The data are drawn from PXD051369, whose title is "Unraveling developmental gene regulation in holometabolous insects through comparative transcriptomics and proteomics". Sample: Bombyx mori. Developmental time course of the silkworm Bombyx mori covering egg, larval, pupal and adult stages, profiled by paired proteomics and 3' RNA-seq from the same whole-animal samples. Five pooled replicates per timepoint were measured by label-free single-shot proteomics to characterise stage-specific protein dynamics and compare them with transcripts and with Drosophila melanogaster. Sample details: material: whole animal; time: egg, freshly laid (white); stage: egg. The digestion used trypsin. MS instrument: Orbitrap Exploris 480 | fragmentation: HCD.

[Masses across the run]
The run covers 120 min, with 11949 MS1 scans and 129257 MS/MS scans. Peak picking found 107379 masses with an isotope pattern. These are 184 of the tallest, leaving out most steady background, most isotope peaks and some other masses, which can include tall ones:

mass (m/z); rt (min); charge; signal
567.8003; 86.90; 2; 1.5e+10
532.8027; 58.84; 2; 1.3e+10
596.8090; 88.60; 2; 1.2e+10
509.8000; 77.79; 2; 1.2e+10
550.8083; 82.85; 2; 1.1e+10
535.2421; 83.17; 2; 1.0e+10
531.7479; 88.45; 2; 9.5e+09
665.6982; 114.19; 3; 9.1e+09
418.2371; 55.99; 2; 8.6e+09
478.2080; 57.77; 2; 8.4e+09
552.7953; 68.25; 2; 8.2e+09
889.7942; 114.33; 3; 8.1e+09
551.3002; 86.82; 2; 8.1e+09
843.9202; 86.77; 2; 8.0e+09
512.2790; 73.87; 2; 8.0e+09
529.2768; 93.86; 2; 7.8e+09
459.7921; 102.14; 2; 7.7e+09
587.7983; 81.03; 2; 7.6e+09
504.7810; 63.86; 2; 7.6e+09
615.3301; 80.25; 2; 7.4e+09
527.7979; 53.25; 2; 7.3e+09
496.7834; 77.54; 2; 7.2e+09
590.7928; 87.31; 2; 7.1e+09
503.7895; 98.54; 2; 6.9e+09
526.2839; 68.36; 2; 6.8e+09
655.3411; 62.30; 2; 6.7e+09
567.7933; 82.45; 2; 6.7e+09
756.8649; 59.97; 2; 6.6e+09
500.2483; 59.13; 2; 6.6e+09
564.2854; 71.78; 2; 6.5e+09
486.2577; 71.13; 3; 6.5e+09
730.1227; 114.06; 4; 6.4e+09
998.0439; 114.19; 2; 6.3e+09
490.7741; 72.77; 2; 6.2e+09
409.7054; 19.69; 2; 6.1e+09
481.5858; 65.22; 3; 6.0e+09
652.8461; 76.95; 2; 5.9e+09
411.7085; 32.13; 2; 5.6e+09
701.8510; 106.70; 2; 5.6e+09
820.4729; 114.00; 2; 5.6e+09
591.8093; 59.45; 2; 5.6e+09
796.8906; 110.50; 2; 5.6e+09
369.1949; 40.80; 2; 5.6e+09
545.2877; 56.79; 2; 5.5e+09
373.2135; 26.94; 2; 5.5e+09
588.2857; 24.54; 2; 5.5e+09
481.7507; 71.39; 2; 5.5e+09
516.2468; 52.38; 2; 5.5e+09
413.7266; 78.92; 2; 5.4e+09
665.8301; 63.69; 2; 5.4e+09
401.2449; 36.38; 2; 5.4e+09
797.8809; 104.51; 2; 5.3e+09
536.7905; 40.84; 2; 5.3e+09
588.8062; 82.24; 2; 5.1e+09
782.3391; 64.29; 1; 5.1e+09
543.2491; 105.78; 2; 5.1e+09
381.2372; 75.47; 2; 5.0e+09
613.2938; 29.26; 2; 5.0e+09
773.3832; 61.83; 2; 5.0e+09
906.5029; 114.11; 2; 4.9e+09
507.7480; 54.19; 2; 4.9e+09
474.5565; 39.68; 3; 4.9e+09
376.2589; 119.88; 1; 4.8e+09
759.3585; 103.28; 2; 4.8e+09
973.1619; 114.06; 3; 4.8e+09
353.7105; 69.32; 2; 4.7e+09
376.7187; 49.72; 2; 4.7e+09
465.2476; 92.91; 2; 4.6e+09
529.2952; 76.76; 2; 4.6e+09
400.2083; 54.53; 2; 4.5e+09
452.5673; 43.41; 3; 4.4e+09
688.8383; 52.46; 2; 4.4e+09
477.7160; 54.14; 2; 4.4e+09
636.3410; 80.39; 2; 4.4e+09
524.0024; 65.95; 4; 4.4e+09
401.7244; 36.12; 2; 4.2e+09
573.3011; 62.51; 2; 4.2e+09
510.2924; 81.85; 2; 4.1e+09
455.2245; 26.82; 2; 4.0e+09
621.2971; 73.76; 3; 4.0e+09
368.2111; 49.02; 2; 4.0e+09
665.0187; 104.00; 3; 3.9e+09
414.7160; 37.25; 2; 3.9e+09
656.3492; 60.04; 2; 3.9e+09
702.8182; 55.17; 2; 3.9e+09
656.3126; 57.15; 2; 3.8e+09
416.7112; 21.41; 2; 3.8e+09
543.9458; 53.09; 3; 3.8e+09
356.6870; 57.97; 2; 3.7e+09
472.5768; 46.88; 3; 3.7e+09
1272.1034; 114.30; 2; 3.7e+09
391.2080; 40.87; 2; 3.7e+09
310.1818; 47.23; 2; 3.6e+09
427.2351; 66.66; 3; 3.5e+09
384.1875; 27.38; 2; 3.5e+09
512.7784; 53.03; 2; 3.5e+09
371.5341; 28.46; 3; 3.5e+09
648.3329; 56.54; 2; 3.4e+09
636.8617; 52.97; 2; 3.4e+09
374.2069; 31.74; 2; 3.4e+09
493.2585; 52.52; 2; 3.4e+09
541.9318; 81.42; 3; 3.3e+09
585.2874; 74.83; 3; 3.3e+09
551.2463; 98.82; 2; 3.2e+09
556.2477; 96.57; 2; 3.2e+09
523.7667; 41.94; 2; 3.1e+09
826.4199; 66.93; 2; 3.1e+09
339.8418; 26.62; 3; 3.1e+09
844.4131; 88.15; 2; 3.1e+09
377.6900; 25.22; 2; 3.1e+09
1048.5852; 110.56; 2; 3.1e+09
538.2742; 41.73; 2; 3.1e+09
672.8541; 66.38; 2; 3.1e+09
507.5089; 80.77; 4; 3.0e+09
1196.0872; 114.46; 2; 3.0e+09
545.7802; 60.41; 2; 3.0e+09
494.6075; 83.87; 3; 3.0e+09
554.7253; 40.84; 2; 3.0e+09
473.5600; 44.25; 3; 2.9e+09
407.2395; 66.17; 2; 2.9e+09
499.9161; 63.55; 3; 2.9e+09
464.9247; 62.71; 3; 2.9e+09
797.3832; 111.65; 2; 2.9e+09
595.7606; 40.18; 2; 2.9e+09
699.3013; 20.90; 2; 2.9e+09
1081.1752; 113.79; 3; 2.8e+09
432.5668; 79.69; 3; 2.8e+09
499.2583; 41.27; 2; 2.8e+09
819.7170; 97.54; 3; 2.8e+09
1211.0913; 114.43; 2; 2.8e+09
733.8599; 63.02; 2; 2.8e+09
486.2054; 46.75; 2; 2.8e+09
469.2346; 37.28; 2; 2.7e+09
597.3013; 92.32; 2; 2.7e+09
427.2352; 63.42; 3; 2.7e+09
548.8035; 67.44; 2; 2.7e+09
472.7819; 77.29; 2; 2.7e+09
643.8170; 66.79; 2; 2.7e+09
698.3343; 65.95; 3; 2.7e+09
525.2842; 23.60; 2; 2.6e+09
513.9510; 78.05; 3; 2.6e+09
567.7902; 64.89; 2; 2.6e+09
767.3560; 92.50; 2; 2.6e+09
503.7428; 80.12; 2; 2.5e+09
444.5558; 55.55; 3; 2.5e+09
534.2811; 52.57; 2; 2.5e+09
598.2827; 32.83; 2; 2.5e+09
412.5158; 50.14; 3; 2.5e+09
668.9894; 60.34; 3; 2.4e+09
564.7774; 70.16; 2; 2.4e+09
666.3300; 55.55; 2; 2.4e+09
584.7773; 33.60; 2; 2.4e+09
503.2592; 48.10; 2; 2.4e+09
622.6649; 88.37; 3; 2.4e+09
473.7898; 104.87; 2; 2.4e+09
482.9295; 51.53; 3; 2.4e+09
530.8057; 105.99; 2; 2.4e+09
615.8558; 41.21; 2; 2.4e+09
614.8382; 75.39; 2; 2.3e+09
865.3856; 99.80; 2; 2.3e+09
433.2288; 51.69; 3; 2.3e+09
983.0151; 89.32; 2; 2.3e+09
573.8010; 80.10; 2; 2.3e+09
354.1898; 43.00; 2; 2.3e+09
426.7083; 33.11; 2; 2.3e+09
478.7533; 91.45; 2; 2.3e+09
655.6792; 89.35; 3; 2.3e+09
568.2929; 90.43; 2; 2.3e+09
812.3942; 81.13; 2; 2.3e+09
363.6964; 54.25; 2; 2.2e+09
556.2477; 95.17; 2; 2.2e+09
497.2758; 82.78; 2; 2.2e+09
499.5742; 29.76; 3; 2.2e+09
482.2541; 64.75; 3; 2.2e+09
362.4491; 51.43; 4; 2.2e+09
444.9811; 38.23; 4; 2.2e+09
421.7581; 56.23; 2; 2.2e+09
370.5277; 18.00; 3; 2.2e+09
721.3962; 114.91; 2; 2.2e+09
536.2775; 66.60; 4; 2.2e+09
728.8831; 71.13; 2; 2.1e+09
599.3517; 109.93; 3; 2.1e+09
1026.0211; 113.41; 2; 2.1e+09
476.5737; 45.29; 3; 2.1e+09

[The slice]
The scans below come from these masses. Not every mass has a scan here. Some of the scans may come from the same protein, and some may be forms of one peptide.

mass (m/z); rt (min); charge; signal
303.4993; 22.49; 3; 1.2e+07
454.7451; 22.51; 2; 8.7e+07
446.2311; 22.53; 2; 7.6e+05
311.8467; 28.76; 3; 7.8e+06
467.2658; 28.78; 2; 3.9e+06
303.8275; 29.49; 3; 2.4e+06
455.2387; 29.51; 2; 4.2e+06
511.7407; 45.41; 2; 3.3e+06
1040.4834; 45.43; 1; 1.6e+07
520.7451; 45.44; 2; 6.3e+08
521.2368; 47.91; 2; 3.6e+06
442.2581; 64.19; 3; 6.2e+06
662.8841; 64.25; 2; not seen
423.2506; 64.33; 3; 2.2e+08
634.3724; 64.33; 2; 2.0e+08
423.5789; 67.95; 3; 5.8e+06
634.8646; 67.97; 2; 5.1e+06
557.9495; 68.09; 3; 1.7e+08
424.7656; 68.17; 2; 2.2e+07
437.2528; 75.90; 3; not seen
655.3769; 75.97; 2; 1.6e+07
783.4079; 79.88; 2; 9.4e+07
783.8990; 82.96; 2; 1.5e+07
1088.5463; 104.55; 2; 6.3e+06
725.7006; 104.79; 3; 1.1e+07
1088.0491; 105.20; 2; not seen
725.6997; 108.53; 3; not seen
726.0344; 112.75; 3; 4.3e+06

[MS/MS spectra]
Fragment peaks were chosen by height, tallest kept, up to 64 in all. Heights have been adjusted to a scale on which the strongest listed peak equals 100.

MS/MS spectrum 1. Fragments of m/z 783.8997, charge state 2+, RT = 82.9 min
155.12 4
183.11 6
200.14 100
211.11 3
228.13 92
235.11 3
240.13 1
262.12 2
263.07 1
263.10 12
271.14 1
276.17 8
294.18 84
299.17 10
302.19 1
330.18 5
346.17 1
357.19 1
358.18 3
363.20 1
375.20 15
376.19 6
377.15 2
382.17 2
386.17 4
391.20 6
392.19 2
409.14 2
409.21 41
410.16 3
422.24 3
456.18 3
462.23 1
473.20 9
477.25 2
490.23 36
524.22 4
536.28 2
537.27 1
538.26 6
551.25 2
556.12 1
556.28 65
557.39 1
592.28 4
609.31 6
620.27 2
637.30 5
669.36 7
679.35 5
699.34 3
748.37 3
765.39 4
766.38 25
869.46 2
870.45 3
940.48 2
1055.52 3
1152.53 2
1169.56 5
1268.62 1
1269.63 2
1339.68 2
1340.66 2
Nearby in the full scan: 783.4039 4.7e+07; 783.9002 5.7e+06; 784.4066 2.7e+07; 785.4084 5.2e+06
Likeliest peptide: NIAVNN(deam)AGLYNGFAK
Probability correct: 0.85
Other candidates: NIAVNNAGLYN(deam)GFAK, 0.10
Too few site-determining ions to place the modification firmly.
Source protein: Apolipophorin protein (I, G1UIS8)
Fragment matches (top candidate):
| m/z | ion |
|---|---|
| 200.14 | a2 |
| 211.11 | b2-NH3 |
| 228.13 | b2 |
| 299.17 | b3 |
| 391.20 | internal LYN |
| 422.24 | y4 |
| 462.23 | y9-NH3++ |
| 536.28 | y5 |
| 609.31 | b6-H2O |
| 699.34 | y6 |
| 869.46 | y8 |
| 940.48 | y9 |
| 1055.52 | y10 |
| 1152.53 | y11-NH3 |
| 1169.56 | y11 |
| 1268.62 | y12 |
| 1269.63 | y12 13C |
| 1339.68 | y13 |

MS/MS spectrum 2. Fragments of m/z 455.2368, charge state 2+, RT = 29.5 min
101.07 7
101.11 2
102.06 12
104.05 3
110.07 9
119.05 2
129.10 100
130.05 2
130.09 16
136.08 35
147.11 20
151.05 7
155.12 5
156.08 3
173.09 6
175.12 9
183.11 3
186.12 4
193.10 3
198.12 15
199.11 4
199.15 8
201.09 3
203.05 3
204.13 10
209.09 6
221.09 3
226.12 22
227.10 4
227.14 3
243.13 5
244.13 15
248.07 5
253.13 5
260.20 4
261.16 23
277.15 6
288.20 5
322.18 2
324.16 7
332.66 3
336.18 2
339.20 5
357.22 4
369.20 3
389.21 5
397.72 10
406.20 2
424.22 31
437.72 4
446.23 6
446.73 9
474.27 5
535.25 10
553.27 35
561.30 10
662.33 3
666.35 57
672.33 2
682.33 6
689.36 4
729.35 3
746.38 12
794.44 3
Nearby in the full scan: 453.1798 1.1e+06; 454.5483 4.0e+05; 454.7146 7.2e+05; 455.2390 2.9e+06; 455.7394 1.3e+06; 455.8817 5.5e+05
Likeliest peptide: N(deam)KLEYGGK
Probability correct: 0.99
Source protein: Apolipophorin protein (I, G1UIS8)
Fragment matches:
| m/z | ion |
|---|---|
| 101.11 | immonium K |
| 102.06 | immonium E |
| 129.10 | y1-H2O |
| 130.09 | y1-NH3 |
| 136.08 | immonium Y |
| 147.11 | y1 |
| 186.12 | y2-H2O |
| 193.10 | internal YG-CO |
| 204.13 | y2 |
| 221.09 | internal YG |
| 226.12 | b2-H2O |
| 227.10 | b2-NH3 |
| 243.13 | internal LE |
| 244.13 | b2 |
| 261.16 | y3 |
| 339.20 | b3-H2O |
| 389.21 | y7-NH3++ |
| 397.72 | y7++ |
| 406.20 | internal LEY |
| 424.22 | y4 |
| 446.23 | p-H2O++ |
| 446.73 | p-NH3++ |
| 535.25 | y5-H2O |
| 666.35 | y6 |
| 794.44 | y7 |

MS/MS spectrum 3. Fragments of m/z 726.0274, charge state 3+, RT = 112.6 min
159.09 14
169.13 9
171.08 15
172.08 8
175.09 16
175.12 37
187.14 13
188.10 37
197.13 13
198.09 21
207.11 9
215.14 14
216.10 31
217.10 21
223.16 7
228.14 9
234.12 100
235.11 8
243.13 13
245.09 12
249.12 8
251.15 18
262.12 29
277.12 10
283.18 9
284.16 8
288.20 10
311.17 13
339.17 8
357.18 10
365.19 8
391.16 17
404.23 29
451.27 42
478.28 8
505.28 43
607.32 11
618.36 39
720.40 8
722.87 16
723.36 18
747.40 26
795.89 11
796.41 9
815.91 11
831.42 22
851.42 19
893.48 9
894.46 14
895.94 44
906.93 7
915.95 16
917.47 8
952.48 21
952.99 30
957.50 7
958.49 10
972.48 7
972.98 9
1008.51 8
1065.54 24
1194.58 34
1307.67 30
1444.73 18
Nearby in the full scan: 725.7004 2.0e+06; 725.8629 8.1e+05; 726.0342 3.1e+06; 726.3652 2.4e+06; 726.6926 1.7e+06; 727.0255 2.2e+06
Likeliest peptide: NFELN(deam)IHLEGNFELTGATR
Probability correct: 0.85
Other candidates: NFELNIHLEGNFELTGATR with an M+1 precursor, 0.05
Deamidation and a 13C precursor both add about 1 Da.
Source protein: Apolipophorin protein (I, G1UIS8)
Fragment matches (top candidate):
| m/z | ion |
|---|---|
| 175.12 | y1 |
| 187.14 | internal LT-CO |
| 197.13 | internal LT-H2O |
| 215.14 | internal LT |
| 223.16 | internal IH-CO |
| 234.12 | a2 |
| 243.13 | internal EL |
| 245.09 | b2-NH3 |
| 249.12 | internal FE-CO |
| 251.15 | internal IH |
| 262.12 | b2 |
| 277.12 | internal FE |
| 365.19 | y7-H2O++ |
| 391.16 | b3 |
| 404.23 | y4 |
| 505.28 | y5 |
| 618.36 | y6 |
| 722.87 | y13++ |
| 723.36 | y13++ 13C |
| 747.40 | y7 |
| 851.42 | b7-H2O |
| 893.48 | y16++ |
| 894.46 | y8 |
| 906.93 | b16-NH3++ |
| 1008.51 | y9 |
| 1065.54 | y10 |
| 1194.58 | y11 |
| 1307.67 | y12 |
| 1444.73 | y13 |

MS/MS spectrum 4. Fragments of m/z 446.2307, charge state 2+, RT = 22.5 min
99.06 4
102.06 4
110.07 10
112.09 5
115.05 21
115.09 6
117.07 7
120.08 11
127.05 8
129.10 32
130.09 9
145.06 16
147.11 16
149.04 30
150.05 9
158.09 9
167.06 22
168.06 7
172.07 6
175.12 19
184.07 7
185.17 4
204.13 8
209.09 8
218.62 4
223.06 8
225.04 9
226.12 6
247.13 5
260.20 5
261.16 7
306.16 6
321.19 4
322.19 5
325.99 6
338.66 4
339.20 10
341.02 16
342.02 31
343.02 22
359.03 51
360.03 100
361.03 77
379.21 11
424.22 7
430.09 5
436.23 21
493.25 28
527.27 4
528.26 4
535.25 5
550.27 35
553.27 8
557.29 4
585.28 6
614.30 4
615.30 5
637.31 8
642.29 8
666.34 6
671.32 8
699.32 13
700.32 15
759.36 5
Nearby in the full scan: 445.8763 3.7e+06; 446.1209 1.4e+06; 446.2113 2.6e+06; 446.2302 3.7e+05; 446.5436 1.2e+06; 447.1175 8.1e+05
Likeliest peptide: N(-nh3)KLEYGGK
Probability correct: 0.40
Source protein: Apolipophorin protein (I, G1UIS8), if the peptide is right
Fragment matches:
| m/z | ion |
|---|---|
| 102.06 | immonium E |
| 129.10 | y1-H2O |
| 130.09 | y1-NH3 |
| 147.11 | y1 |
| 204.13 | y2 |
| 209.09 | b2-NH3 |
| 226.12 | b2 |
| 261.16 | y3 |
| 321.19 | b3-H2O |
| 339.20 | b3 |
| 424.22 | y4 |
| 535.25 | y5-H2O |
| 553.27 | y5 |
| 666.34 | y6 |

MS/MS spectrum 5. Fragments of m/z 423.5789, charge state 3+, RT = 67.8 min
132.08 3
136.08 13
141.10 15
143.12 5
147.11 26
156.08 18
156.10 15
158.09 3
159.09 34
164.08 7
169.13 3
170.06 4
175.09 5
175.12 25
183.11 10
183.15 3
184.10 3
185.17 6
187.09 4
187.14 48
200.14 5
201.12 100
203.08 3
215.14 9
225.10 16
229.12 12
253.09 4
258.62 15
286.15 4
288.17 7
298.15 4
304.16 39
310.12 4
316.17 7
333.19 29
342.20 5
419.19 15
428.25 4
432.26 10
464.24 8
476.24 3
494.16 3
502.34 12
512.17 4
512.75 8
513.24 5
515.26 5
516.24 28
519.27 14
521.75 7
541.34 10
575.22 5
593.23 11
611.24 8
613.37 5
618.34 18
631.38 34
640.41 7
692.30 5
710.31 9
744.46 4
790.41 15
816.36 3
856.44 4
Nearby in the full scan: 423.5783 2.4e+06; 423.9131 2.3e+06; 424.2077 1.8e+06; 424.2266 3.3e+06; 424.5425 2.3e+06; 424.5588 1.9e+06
Likeliest peptide: AKVEIVLPN(deam)ER
Probability correct: 0.99
Source protein: Apolipophorin protein (I, G1UIS8)
Fragment matches:
| m/z | ion |
|---|---|
| 141.10 | b3-H2O++ |
| 158.09 | y1-NH3 |
| 175.12 | y1 |
| 183.11 | b2-NH3 |
| 200.14 | b2 |
| 258.62 | y4++ |
| 286.15 | y2-H2O |
| 304.16 | y2 |
| 342.20 | internal VEI |
| 419.19 | y3 |
| 428.25 | b4 |
| 516.24 | y4 |
| 541.34 | b5 |
| 640.41 | b6 |

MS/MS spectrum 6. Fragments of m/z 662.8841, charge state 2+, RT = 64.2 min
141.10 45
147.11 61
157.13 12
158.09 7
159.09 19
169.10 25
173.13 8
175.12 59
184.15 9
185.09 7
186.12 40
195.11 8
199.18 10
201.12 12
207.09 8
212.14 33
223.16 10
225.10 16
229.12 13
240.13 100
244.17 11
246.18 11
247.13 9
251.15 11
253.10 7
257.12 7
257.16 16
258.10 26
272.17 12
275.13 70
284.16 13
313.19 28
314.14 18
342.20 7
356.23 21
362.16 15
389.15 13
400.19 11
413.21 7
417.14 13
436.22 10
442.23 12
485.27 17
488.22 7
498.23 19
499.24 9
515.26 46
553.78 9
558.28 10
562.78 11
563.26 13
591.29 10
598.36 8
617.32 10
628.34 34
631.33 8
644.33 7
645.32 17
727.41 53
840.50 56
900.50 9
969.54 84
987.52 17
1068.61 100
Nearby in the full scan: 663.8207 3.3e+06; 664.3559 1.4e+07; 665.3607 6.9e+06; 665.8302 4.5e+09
Likeliest peptide: AK(cam)VEIVLPNER
Probability correct: 0.35
Other candidates: (cam)-AKVEIVLPNER, 0.35
Too few site-determining ions to place the modification firmly.
Source protein: Apolipophorin protein (I, G1UIS8), if the peptide is right
Fragment matches (top candidate):
| m/z | ion |
|---|---|
| 158.09 | y1-NH3 |
| 175.12 | y1 |
| 201.12 | internal VE-CO |
| 229.12 | internal VE |
| 240.13 | b2-NH3 |
| 257.16 | b2 |
| 342.20 | internal VEI |
| 356.23 | b3 |
| 485.27 | b4 |
| 498.23 | y4-NH3 |
| 515.26 | y4 |
| 598.36 | b5 |
| 628.34 | y5 |
| 727.41 | y6 |
| 840.50 | y7 |
| 969.54 | y8 |
| 1068.61 | y9 |

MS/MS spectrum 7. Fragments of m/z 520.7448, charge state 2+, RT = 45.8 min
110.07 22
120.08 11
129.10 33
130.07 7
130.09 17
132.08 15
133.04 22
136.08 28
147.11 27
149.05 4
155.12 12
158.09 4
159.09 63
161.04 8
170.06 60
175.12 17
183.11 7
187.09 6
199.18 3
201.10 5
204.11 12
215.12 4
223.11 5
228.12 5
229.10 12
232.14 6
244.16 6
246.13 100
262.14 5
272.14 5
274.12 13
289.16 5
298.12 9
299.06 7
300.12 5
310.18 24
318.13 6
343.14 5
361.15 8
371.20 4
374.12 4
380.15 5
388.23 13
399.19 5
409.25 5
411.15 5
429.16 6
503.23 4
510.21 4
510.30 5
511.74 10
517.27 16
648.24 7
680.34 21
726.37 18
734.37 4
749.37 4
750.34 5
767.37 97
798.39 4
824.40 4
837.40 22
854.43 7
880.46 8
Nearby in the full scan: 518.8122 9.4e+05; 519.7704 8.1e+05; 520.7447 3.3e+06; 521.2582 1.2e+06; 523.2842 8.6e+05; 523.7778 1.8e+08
Likeliest peptide: C(cam)LSYEVNR
Probability correct: 0.99
Source protein: Apolipophorin protein (I, G1UIS8)
Fragment matches:
| m/z | ion |
|---|---|
| 133.04 | a1 |
| 136.08 | immonium Y |
| 158.09 | y1-NH3 |
| 175.12 | y1 |
| 246.13 | a2 |
| 272.14 | y2-NH3 |
| 274.12 | b2 |
| 289.16 | y2 |
| 343.14 | b3-H2O |
| 361.15 | b3 |
| 371.20 | y3-NH3 |
| 380.15 | internal SYE |
| 388.23 | y3 |
| 511.74 | p-H2O++ |
| 517.27 | y4 |
| 680.34 | y5 |
| 749.37 | y6-H2O |
| 750.34 | y6-NH3 |
| 767.37 | y6 |
| 880.46 | y7 |

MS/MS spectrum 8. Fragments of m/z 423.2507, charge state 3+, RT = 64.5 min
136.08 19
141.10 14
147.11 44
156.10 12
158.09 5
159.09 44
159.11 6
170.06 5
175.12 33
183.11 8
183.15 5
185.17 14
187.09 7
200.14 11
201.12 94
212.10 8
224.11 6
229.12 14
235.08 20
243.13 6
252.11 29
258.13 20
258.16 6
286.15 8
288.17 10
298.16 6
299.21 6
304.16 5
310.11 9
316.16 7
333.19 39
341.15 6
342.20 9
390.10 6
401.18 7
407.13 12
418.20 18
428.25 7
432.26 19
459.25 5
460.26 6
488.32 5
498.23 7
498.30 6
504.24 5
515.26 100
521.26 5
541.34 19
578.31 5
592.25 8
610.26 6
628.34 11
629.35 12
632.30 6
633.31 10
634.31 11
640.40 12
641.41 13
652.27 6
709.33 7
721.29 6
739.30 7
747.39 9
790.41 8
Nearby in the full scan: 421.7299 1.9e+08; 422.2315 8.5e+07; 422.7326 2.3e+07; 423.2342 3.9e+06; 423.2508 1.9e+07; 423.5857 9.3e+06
Against scan 5, this peptide measures about 0.98 Da lighter. The peaks in common include that scan's b2, b4, b5, b6, y1 and y2. Moved by the same mass, divided by the ion's charge: that scan's y3 to 418.20, y4 to 515.26, y4++ to 258.13.
Likeliest peptide: AKVEIVLPNER
Probability correct: 0.99
Source protein: Apolipophorin protein (I, G1UIS8)
Fragment matches:
| m/z | ion |
|---|---|
| 141.10 | b3-H2O++ |
| 158.09 | y1-NH3 |
| 175.12 | y1 |
| 183.11 | b2-NH3 |
| 200.14 | b2 |
| 258.13 | y4++ |
| 286.15 | y2-H2O |
| 299.21 | b3 |
| 304.16 | y2 |
| 341.15 | internal PNE |
| 342.20 | internal VEI |
| 401.18 | y3-NH3 |
| 418.20 | y3 |
| 428.25 | b4 |
| 498.23 | y4-NH3 |
| 515.26 | y4 |
| 541.34 | b5 |
| 628.34 | y5 |
| 640.40 | b6 |

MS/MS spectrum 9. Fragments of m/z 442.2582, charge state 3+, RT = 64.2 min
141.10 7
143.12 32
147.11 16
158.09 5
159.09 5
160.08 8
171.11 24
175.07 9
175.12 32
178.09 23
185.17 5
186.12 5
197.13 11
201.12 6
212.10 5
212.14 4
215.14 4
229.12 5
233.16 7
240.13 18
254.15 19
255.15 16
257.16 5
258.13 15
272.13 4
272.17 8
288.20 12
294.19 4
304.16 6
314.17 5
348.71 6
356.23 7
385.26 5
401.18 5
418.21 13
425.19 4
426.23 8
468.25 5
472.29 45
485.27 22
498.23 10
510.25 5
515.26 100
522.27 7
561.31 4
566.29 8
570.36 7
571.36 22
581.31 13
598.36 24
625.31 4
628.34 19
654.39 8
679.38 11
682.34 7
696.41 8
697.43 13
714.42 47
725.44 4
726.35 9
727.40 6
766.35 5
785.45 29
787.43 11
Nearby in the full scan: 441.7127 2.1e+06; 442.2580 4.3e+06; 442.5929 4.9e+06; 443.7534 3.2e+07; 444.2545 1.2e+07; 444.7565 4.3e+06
Likeliest peptide: AK(cam)VEIVLPNER
Probability correct: 0.40
Other candidates: (cam)-AKVEIVLPNER, 0.35
Too few site-determining ions to place the modification firmly.
Source protein: Apolipophorin protein (I, G1UIS8), if the peptide is right
Fragment matches (top candidate):
| m/z | ion |
|---|---|
| 158.09 | y1-NH3 |
| 175.12 | y1 |
| 240.13 | b2-NH3 |
| 257.16 | b2 |
| 258.13 | y4++ |
| 304.16 | y2 |
| 356.23 | b3 |
| 401.18 | y3-NH3 |
| 418.21 | y3 |
| 468.25 | b4-NH3 |
| 485.27 | b4 |
| 498.23 | y4-NH3 |
| 515.26 | y4 |
| 570.36 | a5 |
| 598.36 | b5 |
| 628.34 | y5 |
| 697.43 | b6 |

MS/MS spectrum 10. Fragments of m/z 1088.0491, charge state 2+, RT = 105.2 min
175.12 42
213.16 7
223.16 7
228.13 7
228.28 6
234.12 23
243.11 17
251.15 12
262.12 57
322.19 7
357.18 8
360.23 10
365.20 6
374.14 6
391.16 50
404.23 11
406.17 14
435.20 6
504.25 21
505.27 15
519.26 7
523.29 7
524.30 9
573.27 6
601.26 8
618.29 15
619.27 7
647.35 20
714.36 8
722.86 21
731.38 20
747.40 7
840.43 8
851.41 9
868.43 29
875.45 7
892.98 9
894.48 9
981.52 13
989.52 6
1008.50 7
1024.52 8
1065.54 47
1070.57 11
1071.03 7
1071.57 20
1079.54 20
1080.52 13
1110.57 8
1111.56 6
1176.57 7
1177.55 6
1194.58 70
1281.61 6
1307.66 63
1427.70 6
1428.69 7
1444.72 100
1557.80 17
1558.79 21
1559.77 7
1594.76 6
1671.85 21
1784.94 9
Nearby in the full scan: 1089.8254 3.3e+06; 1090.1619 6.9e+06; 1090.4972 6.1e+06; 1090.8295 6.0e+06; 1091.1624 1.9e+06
Against scan 3, the neutral mass is about 0.98 Da lighter. Recurring here: that scan's y7, y8, y9, y10, y11, y12, y13 and y13++. Moved by the same mass, divided by the ion's charge: that scan's y16++ to 892.98.
Likeliest peptide: NFELNIHLEGNFELTGATR
Probability correct: 0.99
Source protein: Apolipophorin protein (I, G1UIS8)
Fragment matches:
| m/z | ion |
|---|---|
| 175.12 | y1 |
| 223.16 | internal IH-CO |
| 228.13 | internal LN |
| 234.12 | a2 |
| 251.15 | internal IH |
| 262.12 | b2 |
| 357.18 | internal ELN |
| 365.20 | internal NIH |
| 374.14 | b3-NH3 |
| 391.16 | b3 |
| 404.23 | y4 |
| 504.25 | b4 |
| 505.27 | y5 |
| 601.26 | b5-NH3 |
| 618.29 | b5 |
| 714.36 | y13-NH3++ |
| 722.86 | y13++ |
| 731.38 | b6 |
| 747.40 | y7 |
| 851.41 | b7-NH3 |
| 868.43 | b7 |
| 892.98 | y16++ |
| 894.48 | y8 |
| 981.52 | b8 |
| 1008.50 | y9 |
| 1065.54 | y10 |
| 1079.54 | p-NH3++ |
| 1110.57 | b9 |
| 1176.57 | y11-H2O |
| 1177.55 | y11-NH3 |
| 1194.58 | y11 |
| 1281.61 | b11 |
| 1307.66 | y12 |
| 1427.70 | y13-NH3 |
| 1428.69 | b12 |
| 1444.72 | y13 |
| 1557.80 | y14 |
| 1558.79 | y14 13C |
| 1671.85 | y15 |
| 1784.94 | y16 |

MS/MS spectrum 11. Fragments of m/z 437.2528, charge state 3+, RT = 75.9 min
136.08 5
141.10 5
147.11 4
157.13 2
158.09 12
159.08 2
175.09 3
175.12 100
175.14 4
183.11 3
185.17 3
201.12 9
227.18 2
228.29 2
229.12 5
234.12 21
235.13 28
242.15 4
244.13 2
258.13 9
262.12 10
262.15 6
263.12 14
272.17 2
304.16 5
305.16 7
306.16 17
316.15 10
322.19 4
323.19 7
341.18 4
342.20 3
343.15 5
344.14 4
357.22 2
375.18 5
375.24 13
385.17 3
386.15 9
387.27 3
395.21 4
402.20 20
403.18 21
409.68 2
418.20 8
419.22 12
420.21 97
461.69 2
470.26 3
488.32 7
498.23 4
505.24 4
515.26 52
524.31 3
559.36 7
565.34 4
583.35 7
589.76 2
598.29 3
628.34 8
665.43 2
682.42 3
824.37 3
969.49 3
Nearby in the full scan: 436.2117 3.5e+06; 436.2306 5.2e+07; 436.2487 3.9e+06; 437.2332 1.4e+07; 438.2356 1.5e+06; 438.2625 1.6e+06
Compared with scan 8, this peptide measures about 42.01 Da heavier. Recurring here: scan 8's y1, y2, y3, y4, y4++ and y5. Moved by the same mass: that scan's b2 to 242.15, b4 to 470.26, b5 to 583.35, b6 to 682.42.
Likeliest peptide: (ac)-AKVEIVLPNER
Probability correct: 0.80
Source protein: Apolipophorin protein (I, G1UIS8), if the peptide is right
Fragment matches:
| m/z | ion |
|---|---|
| 158.09 | y1-NH3 |
| 175.12 | y1 |
| 242.15 | b2 |
| 258.13 | y4++ |
| 304.16 | y2 |
| 306.16 | y5-NH3++ |
| 342.20 | internal VEI |
| 418.20 | y3 |
| 470.26 | b4 |
| 498.23 | y4-NH3 |
| 515.26 | y4 |
| 565.34 | b5-H2O |
| 583.35 | b5 |
| 628.34 | y5 |
| 682.42 | b6 |

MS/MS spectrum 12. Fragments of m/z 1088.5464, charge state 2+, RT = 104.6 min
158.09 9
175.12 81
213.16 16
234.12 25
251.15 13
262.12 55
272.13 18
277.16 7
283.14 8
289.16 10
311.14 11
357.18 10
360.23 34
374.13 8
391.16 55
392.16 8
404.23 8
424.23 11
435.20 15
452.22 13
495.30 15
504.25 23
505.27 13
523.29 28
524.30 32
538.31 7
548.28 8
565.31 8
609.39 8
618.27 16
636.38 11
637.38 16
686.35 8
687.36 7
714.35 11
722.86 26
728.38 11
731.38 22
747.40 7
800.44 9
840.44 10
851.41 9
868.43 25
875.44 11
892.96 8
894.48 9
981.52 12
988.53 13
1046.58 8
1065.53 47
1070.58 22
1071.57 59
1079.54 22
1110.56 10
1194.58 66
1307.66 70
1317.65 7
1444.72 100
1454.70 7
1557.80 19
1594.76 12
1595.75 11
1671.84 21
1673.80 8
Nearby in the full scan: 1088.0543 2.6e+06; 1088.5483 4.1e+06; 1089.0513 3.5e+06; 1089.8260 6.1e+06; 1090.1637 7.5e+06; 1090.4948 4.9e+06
Likeliest peptide: NFELNIHLEGNFELTGATR with an M+1 precursor
Probability correct: 0.99
Source protein: Apolipophorin protein (I, G1UIS8)
Fragment matches:
| m/z | ion |
|---|---|
| 158.09 | y1-NH3 |
| 175.12 | y1 |
| 234.12 | a2 |
| 251.15 | internal IH |
| 262.12 | b2 |
| 357.18 | internal ELN |
| 374.13 | b3-NH3 |
| 391.16 | b3 |
| 404.23 | y4 |
| 504.25 | b4 |
| 505.27 | y5 |
| 714.35 | b6-NH3 |
| 722.86 | y13++ |
| 731.38 | b6 |
| 747.40 | y7 |
| 840.44 | a7 |
| 851.41 | b7-NH3 |
| 868.43 | b7 |
| 894.48 | y8 |
| 981.52 | b8 |
| 1065.53 | y10 |
| 1079.54 | p-NH3++ |
| 1110.56 | b9 |
| 1194.58 | y11 |
| 1307.66 | y12 |
| 1444.72 | y13 |
| 1557.80 | y14 |
| 1671.84 | y15 |

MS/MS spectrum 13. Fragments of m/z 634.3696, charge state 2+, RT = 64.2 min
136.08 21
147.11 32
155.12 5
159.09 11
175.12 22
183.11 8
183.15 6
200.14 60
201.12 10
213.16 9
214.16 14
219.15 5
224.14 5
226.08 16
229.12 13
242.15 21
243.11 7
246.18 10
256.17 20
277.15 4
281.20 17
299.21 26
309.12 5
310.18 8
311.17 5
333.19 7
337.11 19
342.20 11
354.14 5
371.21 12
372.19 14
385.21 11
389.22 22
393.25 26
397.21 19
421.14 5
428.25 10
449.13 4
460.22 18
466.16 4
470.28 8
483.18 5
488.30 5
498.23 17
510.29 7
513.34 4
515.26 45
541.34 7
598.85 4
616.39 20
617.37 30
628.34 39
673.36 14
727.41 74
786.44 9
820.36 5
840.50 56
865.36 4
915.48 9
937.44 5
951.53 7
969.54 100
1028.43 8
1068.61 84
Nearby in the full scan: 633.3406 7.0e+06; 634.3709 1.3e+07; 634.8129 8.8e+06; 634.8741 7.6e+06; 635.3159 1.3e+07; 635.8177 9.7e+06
Same neutral mass as scan 8, at another charge and at about the same time. Recurring here: scan 8's b2, b3, b4, b5, y1, y4 and y5.
Likeliest peptide: AKVEIVLPNER
Probability correct: 0.99
Source protein: Apolipophorin protein (I, G1UIS8)
Fragment matches:
| m/z | ion |
|---|---|
| 175.12 | y1 |
| 183.11 | b2-NH3 |
| 200.14 | b2 |
| 201.12 | internal VE-CO |
| 213.16 | internal IV |
| 229.12 | internal VE |
| 281.20 | b3-H2O |
| 299.21 | b3 |
| 342.20 | internal VEI |
| 428.25 | b4 |
| 513.34 | a5 |
| 515.26 | y4 |
| 541.34 | b5 |
| 598.85 | y10++ |
| 628.34 | y5 |
| 727.41 | y6 |
| 840.50 | y7 |
| 951.53 | y8-H2O |
| 969.54 | y8 |
| 1068.61 | y9 |

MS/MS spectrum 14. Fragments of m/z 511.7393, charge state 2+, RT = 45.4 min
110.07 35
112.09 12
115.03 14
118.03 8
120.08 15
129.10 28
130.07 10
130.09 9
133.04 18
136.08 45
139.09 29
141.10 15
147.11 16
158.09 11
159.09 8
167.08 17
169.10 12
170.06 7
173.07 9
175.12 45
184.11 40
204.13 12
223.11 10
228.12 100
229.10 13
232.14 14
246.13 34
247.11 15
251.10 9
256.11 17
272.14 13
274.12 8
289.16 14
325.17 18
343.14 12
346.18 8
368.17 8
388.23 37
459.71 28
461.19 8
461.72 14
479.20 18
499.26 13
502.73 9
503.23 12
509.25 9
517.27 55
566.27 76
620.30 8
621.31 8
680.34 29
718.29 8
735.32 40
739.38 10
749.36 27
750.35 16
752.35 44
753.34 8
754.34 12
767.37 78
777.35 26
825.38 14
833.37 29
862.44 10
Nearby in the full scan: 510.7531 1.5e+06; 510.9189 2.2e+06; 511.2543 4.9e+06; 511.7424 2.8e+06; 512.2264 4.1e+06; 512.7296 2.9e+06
Likeliest peptide: C(cam)LS(-h2o)YEVNR
Probability correct: 0.40
Source protein: Apolipophorin protein (I, G1UIS8), if the peptide is right
Fragment matches:
| m/z | ion |
|---|---|
| 112.09 | immonium R-NH3 |
| 133.04 | a1 |
| 136.08 | immonium Y |
| 158.09 | y1-NH3 |
| 175.12 | y1 |
| 246.13 | a2 |
| 256.11 | b2-H2O |
| 272.14 | y2-NH3 |
| 274.12 | b2 |
| 289.16 | y2 |
| 343.14 | b3 |
| 388.23 | y3 |
| 499.26 | y4-H2O |
| 502.73 | p-H2O++ |
| 503.23 | p-NH3++ |
| 517.27 | y4 |
| 680.34 | y5 |
| 749.36 | y6 |
| 862.44 | y7 |

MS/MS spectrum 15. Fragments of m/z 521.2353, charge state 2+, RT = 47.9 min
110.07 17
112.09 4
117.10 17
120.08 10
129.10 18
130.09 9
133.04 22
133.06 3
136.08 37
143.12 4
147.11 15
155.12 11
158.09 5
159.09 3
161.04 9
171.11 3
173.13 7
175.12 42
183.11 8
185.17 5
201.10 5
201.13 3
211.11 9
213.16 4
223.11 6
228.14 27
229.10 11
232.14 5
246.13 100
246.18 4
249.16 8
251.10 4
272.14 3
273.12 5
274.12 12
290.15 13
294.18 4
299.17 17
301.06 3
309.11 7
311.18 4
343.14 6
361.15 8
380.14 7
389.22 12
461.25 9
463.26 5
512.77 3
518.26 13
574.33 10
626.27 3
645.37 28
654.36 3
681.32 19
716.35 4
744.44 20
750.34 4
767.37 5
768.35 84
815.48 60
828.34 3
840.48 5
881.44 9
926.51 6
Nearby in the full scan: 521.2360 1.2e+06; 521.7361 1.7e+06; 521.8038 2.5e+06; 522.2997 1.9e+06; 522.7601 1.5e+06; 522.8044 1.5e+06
Compared with scan 7, the neutral mass is about 0.98 Da heavier. Shared peaks include that scan's b2, b3 and y1. Shifted by that mass: that scan's y2 to 290.15, y3 to 389.22, y4 to 518.26, y5 to 681.32, y6 to 768.35.
Likeliest peptide: C(cam)LSYEVN(deam)R
Probability correct: 0.99
Source protein: Apolipophorin protein (I, G1UIS8)
Fragment matches:
| m/z | ion |
|---|---|
| 112.09 | immonium R-NH3 |
| 133.04 | a1 |
| 136.08 | immonium Y |
| 158.09 | y1-NH3 |
| 175.12 | y1 |
| 223.11 | internal SY-CO |
| 246.13 | a2 |
| 251.10 | internal SY |
| 272.14 | y2-H2O |
| 273.12 | y2-NH3 |
| 274.12 | b2 |
| 290.15 | y2 |
| 343.14 | b3-H2O |
| 361.15 | b3 |
| 380.14 | internal SYE |
| 389.22 | y3 |
| 518.26 | y4 |
| 681.32 | y5 |
| 750.34 | y6-H2O |
| 768.35 | y6 |
| 881.44 | y7 |

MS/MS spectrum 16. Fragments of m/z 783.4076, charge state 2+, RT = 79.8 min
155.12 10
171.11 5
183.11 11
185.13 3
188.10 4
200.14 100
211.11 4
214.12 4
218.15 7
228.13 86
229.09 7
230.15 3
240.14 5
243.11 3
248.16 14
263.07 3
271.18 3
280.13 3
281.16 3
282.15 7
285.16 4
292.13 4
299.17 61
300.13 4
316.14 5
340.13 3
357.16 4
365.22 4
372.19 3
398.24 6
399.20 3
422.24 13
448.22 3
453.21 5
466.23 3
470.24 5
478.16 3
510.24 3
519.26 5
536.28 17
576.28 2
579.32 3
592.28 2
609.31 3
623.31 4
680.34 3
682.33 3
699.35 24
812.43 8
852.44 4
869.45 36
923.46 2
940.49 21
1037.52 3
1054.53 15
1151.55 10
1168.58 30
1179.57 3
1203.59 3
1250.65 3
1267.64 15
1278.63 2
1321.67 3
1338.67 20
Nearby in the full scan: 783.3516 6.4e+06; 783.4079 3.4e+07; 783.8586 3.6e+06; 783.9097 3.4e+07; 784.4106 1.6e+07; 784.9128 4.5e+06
Compared with scan 1, the neutral mass is about 0.98 Da lighter. Shared peaks include that scan's b2, b3, y4, y5, y6, y8 and y9. Moved by the same mass: that scan's y10 to 1054.53, y11 to 1168.58, y12 to 1267.64, y13 to 1338.67.
Likeliest peptide: NIAVNNAGLYNGFAK
Probability correct: 0.99
Source protein: Apolipophorin protein (I, G1UIS8)
Fragment matches:
| m/z | ion |
|---|---|
| 171.11 | internal AV |
| 185.13 | internal IA |
| 200.14 | a2 |
| 211.11 | b2-NH3 |
| 214.12 | internal VN |
| 218.15 | y2 |
| 228.13 | b2 |
| 229.09 | internal NN |
| 243.11 | internal NAG |
| 271.18 | a3 |
| 281.16 | b3-H2O |
| 282.15 | b3-NH3 |
| 299.17 | b3 |
| 300.13 | internal NNA |
| 365.22 | y3 |
| 398.24 | b4 |
| 399.20 | internal AVNN |
| 422.24 | y4 |
| 448.22 | internal GLYN |
| 519.26 | y5-NH3 |
| 536.28 | y5 |
| 576.28 | y11-NH3++ |
| 609.31 | b6-NH3 |
| 680.34 | b7-NH3 |
| 699.35 | y6 |
| 812.43 | y7 |
| 869.45 | y8 |
| 923.46 | y9-NH3 |
| 940.49 | y9 |
| 1054.53 | y10 |
| 1151.55 | y11-NH3 |
| 1168.58 | y11 |
| 1267.64 | y12 |
| 1321.67 | y13-NH3 |
| 1338.67 | y13 |

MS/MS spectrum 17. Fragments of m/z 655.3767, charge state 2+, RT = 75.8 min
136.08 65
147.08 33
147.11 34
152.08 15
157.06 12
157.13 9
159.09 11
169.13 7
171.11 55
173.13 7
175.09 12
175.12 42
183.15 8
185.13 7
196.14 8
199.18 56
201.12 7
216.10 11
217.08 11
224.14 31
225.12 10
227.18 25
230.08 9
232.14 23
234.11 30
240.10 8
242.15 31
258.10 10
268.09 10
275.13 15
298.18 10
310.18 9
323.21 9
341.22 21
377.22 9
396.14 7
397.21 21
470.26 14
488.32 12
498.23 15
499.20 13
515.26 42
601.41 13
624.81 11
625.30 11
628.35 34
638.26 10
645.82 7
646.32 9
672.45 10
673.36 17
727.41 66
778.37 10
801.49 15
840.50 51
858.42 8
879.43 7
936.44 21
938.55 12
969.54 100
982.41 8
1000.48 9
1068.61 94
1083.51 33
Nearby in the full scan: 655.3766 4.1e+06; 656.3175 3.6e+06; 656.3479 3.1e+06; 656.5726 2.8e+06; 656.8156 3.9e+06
Against scan 8, this peptide measures about 42.01 Da heavier. The peaks in common include scan 8's y1, y4 and y5. Moved by the same mass: scan 8's b2 to 242.15, b3 to 341.22, b4 to 470.26.
Likeliest peptide: (ac)-AKVEIVLPNER
Probability correct: 0.80
Other candidates: AK(ac)VEIVLPNER, 0.05
Too few site-determining ions to place the modification firmly.
Source protein: Apolipophorin protein (I, G1UIS8)
Fragment matches (top candidate):
| m/z | ion |
|---|---|
| 175.12 | y1 |
| 224.14 | b2-H2O |
| 225.12 | b2-NH3 |
| 242.15 | b2 |
| 323.21 | b3-H2O |
| 341.22 | b3 |
| 470.26 | b4 |
| 515.26 | y4 |
| 628.35 | y5 |
| 727.41 | y6 |
| 840.50 | y7 |
| 969.54 | y8 |
| 1068.61 | y9 |

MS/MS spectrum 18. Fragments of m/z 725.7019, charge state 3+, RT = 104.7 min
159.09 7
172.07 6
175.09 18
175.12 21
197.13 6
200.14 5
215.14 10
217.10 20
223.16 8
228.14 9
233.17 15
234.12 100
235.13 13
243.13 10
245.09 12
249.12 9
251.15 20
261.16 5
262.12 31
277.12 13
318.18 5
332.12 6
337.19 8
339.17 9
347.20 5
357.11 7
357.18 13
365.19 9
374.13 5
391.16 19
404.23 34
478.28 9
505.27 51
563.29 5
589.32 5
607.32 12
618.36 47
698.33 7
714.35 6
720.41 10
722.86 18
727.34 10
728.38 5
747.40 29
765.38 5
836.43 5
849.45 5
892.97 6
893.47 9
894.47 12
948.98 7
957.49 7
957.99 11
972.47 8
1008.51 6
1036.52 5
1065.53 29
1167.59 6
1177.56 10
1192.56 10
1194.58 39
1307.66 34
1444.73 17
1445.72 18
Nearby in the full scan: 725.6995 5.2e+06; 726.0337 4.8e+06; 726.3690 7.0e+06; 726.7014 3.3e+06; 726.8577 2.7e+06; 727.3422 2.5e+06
Same neutral mass as scan 10, at another charge. Recurring here: scan 10's y8, y9, y10, y11, y12, y13, y13++ and y16++.
Likeliest peptide: NFELNIHLEGNFELTGATR
Probability correct: 0.99
Source protein: Apolipophorin protein (I, G1UIS8)
Fragment matches:
| m/z | ion |
|---|---|
| 175.12 | y1 |
| 197.13 | internal LT-H2O |
| 200.14 | internal LN-CO |
| 215.14 | internal LT |
| 223.16 | internal IH-CO |
| 228.14 | internal LN |
| 234.12 | a2 |
| 243.13 | internal EL |
| 245.09 | b2-NH3 |
| 249.12 | internal FE-CO |
| 251.15 | internal IH |
| 262.12 | b2 |
| 277.12 | internal FE |
| 339.17 | internal ELN-H2O |
| 347.20 | y3 |
| 357.18 | internal ELN |
| 365.19 | internal NIH |
| 374.13 | b3-NH3 |
| 391.16 | b3 |
| 404.23 | y4 |
| 478.28 | internal LNIH |
| 505.27 | y5 |
| 618.36 | y6 |
| 714.35 | b6-NH3 |
| 722.86 | y13++ |
| 747.40 | y7 |
| 836.43 | y15++ |
| 892.97 | y16++ |
| 893.47 | y16++ 13C |
| 894.47 | y8 |
| 948.98 | y17-NH3++ |
| 957.49 | y17++ |
| 957.99 | y17++ 13C |
| 1008.51 | y9 |
| 1065.53 | y10 |
| 1167.59 | b10 |
| 1177.56 | y11-NH3 |
| 1194.58 | y11 |
| 1307.66 | y12 |
| 1444.73 | y13 |
| 1445.72 | y13 13C |

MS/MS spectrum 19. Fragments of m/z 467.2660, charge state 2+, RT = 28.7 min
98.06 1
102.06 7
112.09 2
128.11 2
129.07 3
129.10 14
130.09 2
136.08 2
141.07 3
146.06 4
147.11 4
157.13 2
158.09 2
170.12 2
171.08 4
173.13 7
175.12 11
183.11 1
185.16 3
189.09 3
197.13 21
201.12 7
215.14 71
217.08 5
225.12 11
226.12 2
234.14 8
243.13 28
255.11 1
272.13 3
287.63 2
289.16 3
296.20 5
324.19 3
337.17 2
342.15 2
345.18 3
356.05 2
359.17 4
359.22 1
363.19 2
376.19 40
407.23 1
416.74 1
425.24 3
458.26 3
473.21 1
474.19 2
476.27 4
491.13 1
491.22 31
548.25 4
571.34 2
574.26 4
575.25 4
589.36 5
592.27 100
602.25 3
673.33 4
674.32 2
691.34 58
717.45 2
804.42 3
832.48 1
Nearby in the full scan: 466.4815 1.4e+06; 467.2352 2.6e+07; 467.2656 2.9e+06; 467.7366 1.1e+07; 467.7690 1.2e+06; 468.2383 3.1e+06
Likeliest peptide: TDKLLESK
Probability correct: 0.90
Source protein: Apolipophorin protein (I, G1UIS8)
Fragment matches:
| m/z | ion |
|---|---|
| 102.06 | immonium E |
| 129.10 | y1-H2O |
| 130.09 | y1-NH3 |
| 147.11 | y1 |
| 189.09 | a2 |
| 217.08 | b2 |
| 234.14 | y2 |
| 345.18 | b3 |
| 359.22 | y6++ |
| 363.19 | y3 |
| 416.74 | y7++ |
| 458.26 | b4 |
| 476.27 | y4 |
| 571.34 | b5 |
| 589.36 | y5 |
| 717.45 | y6 |
| 832.48 | y7 |

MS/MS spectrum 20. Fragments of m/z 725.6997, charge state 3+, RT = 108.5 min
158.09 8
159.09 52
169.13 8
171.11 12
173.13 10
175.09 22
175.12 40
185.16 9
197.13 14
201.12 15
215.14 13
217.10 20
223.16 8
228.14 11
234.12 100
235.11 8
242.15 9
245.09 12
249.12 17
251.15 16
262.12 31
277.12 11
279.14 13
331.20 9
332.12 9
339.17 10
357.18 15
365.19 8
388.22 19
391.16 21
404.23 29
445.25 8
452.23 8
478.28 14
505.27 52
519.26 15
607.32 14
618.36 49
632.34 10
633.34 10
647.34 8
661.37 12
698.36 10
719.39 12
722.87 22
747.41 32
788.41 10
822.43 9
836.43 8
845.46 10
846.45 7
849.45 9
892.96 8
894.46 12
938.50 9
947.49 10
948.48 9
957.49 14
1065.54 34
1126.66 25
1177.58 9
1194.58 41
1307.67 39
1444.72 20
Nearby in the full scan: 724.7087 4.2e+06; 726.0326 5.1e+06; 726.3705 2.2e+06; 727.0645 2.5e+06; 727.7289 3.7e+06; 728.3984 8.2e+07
Same neutral mass as scan 10, at another charge, but 3 min later. Recurring here: that scan's y7, y8, y10, y11, y12, y13, y13++ and y16++.
Likeliest peptide: NFELNIHLEGNFELTGATR
Probability correct: 0.99
Source protein: Apolipophorin protein (I, G1UIS8)
Fragment matches:
| m/z | ion |
|---|---|
| 158.09 | y1-NH3 |
| 175.12 | y1 |
| 197.13 | internal LT-H2O |
| 215.14 | internal LT |
| 223.16 | internal IH-CO |
| 228.14 | internal LN |
| 234.12 | a2 |
| 245.09 | b2-NH3 |
| 249.12 | internal FE-CO |
| 251.15 | internal IH |
| 262.12 | b2 |
| 277.12 | internal FE |
| 339.17 | internal ELN-H2O |
| 357.18 | internal ELN |
| 365.19 | y7-H2O++ |
| 391.16 | b3 |
| 404.23 | y4 |
| 478.28 | internal LNIH |
| 505.27 | y5 |
| 618.36 | y6 |
| 722.87 | y13++ |
| 747.41 | y7 |
| 836.43 | y15++ |
| 892.96 | y16++ |
| 894.46 | y8 |
| 948.48 | y17-H2O++ |
| 957.49 | y17++ |
| 1065.54 | y10 |
| 1194.58 | y11 |
| 1307.67 | y12 |
| 1444.72 | y13 |

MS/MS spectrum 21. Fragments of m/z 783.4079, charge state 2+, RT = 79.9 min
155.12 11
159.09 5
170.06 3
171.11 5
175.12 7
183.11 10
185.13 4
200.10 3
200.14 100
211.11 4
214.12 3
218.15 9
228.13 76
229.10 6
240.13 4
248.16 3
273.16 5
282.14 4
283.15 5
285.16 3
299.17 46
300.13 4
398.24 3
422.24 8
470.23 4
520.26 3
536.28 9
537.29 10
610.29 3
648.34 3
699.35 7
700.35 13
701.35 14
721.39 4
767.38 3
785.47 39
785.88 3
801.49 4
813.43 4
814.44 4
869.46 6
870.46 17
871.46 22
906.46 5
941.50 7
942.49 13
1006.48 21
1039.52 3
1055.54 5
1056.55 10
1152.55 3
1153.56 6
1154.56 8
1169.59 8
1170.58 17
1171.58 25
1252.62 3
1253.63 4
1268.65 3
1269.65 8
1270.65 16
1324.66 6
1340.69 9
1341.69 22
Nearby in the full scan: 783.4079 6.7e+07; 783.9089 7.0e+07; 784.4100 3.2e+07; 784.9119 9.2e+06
The same precursor as scan 16 and at about the same time. Recurring here: scan 16's b2, b3, b4, y2, y4, y5, y6 and y8.
Likeliest peptide: NIAVNNAGLYNGFAK
Probability correct: 0.99
Source protein: Apolipophorin protein (I, G1UIS8)
Fragment matches:
| m/z | ion |
|---|---|
| 200.14 | a2 |
| 211.11 | b2-NH3 |
| 218.15 | y2 |
| 228.13 | b2 |
| 282.14 | b3-NH3 |
| 285.16 | internal AVN |
| 299.17 | b3 |
| 300.13 | internal NNA |
| 398.24 | b4 |
| 422.24 | y4 |
| 536.28 | y5 |
| 699.35 | y6 |
| 869.46 | y8 |

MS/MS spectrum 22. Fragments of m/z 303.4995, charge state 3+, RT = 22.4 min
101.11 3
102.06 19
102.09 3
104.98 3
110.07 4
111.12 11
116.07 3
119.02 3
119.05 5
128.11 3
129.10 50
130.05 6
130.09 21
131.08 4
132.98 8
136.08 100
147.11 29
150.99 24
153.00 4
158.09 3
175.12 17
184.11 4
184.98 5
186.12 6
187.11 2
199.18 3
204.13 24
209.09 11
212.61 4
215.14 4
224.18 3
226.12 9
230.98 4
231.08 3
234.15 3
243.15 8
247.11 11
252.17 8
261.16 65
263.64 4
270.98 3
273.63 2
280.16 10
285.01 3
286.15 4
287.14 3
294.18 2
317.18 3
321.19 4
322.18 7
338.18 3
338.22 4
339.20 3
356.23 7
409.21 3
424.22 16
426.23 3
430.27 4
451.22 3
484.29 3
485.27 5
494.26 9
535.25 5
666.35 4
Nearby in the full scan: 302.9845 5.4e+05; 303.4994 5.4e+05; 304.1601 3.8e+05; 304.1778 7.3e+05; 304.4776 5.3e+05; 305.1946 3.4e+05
Relative to scan 2, the neutral mass is about 0.98 Da lighter. Recurring here: that scan's y1, y2, y3, y4 and y6. Shifted by that mass: that scan's b2 to 243.15.
Likeliest peptide: NKLEYGGK
Probability correct: 0.99
Source protein: Apolipophorin protein (I, G1UIS8)
Fragment matches:
| m/z | ion |
|---|---|
| 101.11 | immonium K |
| 102.06 | immonium E |
| 129.10 | y1-H2O |
| 130.09 | y1-NH3 |
| 131.08 | y3++ |
| 136.08 | immonium Y |
| 147.11 | y1 |
| 186.12 | y2-H2O |
| 187.11 | y2-NH3 |
| 204.13 | y2 |
| 212.61 | y4++ |
| 226.12 | b2-NH3 |
| 243.15 | b2 |
| 261.16 | y3 |
| 338.22 | b3-H2O |
| 339.20 | b3-NH3 |
| 356.23 | b3 |
| 424.22 | y4 |
| 485.27 | b4 |
| 535.25 | y5-H2O |
| 666.35 | y6 |

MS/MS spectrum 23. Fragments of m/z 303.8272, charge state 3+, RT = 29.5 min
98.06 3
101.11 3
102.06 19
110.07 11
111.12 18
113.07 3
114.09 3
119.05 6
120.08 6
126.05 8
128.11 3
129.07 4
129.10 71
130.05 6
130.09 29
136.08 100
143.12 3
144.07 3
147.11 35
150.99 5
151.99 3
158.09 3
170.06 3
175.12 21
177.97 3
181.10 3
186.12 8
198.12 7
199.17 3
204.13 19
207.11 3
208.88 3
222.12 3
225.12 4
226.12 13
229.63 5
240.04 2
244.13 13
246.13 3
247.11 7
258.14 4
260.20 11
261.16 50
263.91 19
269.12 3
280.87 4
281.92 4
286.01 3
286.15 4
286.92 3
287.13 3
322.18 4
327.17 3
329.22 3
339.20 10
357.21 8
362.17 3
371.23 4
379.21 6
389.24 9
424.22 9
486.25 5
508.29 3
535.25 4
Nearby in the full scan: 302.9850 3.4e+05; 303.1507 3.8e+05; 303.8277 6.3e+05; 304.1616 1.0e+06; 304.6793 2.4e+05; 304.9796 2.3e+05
The same neutral mass as scan 2, in a different charge state and at about the same time. Shared peaks include scan 2's b2, y1, y2, y3 and y4.
Likeliest peptide: N(deam)KLEYGGK
Probability correct: 0.99
Source protein: Apolipophorin protein (I, G1UIS8)
Fragment matches:
| m/z | ion |
|---|---|
| 101.11 | immonium K |
| 102.06 | immonium E |
| 129.10 | y1-H2O |
| 130.09 | y1-NH3 |
| 136.08 | immonium Y |
| 147.11 | y1 |
| 186.12 | y2-H2O |
| 204.13 | y2 |
| 226.12 | b2-H2O |
| 244.13 | b2 |
| 261.16 | y3 |
| 329.22 | a3 |
| 339.20 | b3-H2O |
| 357.21 | b3 |
| 371.23 | internal KLE |
| 424.22 | y4 |
| 486.25 | b4 |
| 535.25 | y5-H2O |

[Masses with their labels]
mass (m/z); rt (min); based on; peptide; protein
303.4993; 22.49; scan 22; NKLEYGGK; I
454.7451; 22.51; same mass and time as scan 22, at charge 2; NKLEYGGK; I
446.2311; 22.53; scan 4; N(-nh3)KLEYGGK (only a guess); I, if the peptide is right
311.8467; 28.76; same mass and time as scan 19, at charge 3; TDKLLESK; I
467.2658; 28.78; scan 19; TDKLLESK; I
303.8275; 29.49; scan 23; N(deam)KLEYGGK; I
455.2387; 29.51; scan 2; N(deam)KLEYGGK; I
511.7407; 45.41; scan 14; C(cam)LS(-h2o)YEVNR (only a guess); I, if the peptide is right
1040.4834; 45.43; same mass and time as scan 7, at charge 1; C(cam)LSYEVNR; I
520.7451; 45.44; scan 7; C(cam)LSYEVNR; I
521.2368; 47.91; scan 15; C(cam)LSYEVN(deam)R; I
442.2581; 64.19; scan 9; AK(cam)VEIVLPNER (only a guess); I, if the peptide is right
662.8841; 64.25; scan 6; AK(cam)VEIVLPNER (only a guess); I, if the peptide is right
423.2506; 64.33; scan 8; AKVEIVLPNER; I
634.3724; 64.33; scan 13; AKVEIVLPNER; I
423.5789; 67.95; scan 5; AKVEIVLPN(deam)ER; I
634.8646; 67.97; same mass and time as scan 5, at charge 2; AKVEIVLPN(deam)ER; I
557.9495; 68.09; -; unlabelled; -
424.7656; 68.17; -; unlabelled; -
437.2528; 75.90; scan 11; (ac)-AKVEIVLPNER (uncertain); I, if the peptide is right
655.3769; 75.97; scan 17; (ac)-AKVEIVLPNER (site uncertain); I
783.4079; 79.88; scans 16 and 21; NIAVNNAGLYNGFAK; I
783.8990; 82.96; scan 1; NIAVNN(deam)AGLYNGFAK (site uncertain); I
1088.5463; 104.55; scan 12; NFELNIHLEGNFELTGATR with an M+1 precursor; I
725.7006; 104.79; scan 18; NFELNIHLEGNFELTGATR; I
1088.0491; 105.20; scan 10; NFELNIHLEGNFELTGATR; I
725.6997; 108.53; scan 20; NFELNIHLEGNFELTGATR; I
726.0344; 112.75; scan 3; NFELN(deam)IHLEGNFELTGATR; I

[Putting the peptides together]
- Scans 1, 2, 3, 5, 7, 8, 10, 12, 13, 15, 16, 17, 18, 19, 20, 21, 22 and 23: 6 peptides of Apolipophorin protein (I, G1UIS8). These scans cover residues 1500-1568 of its 3317 residues. Scans 4, 6, 9, 11 and 14 may belong here too.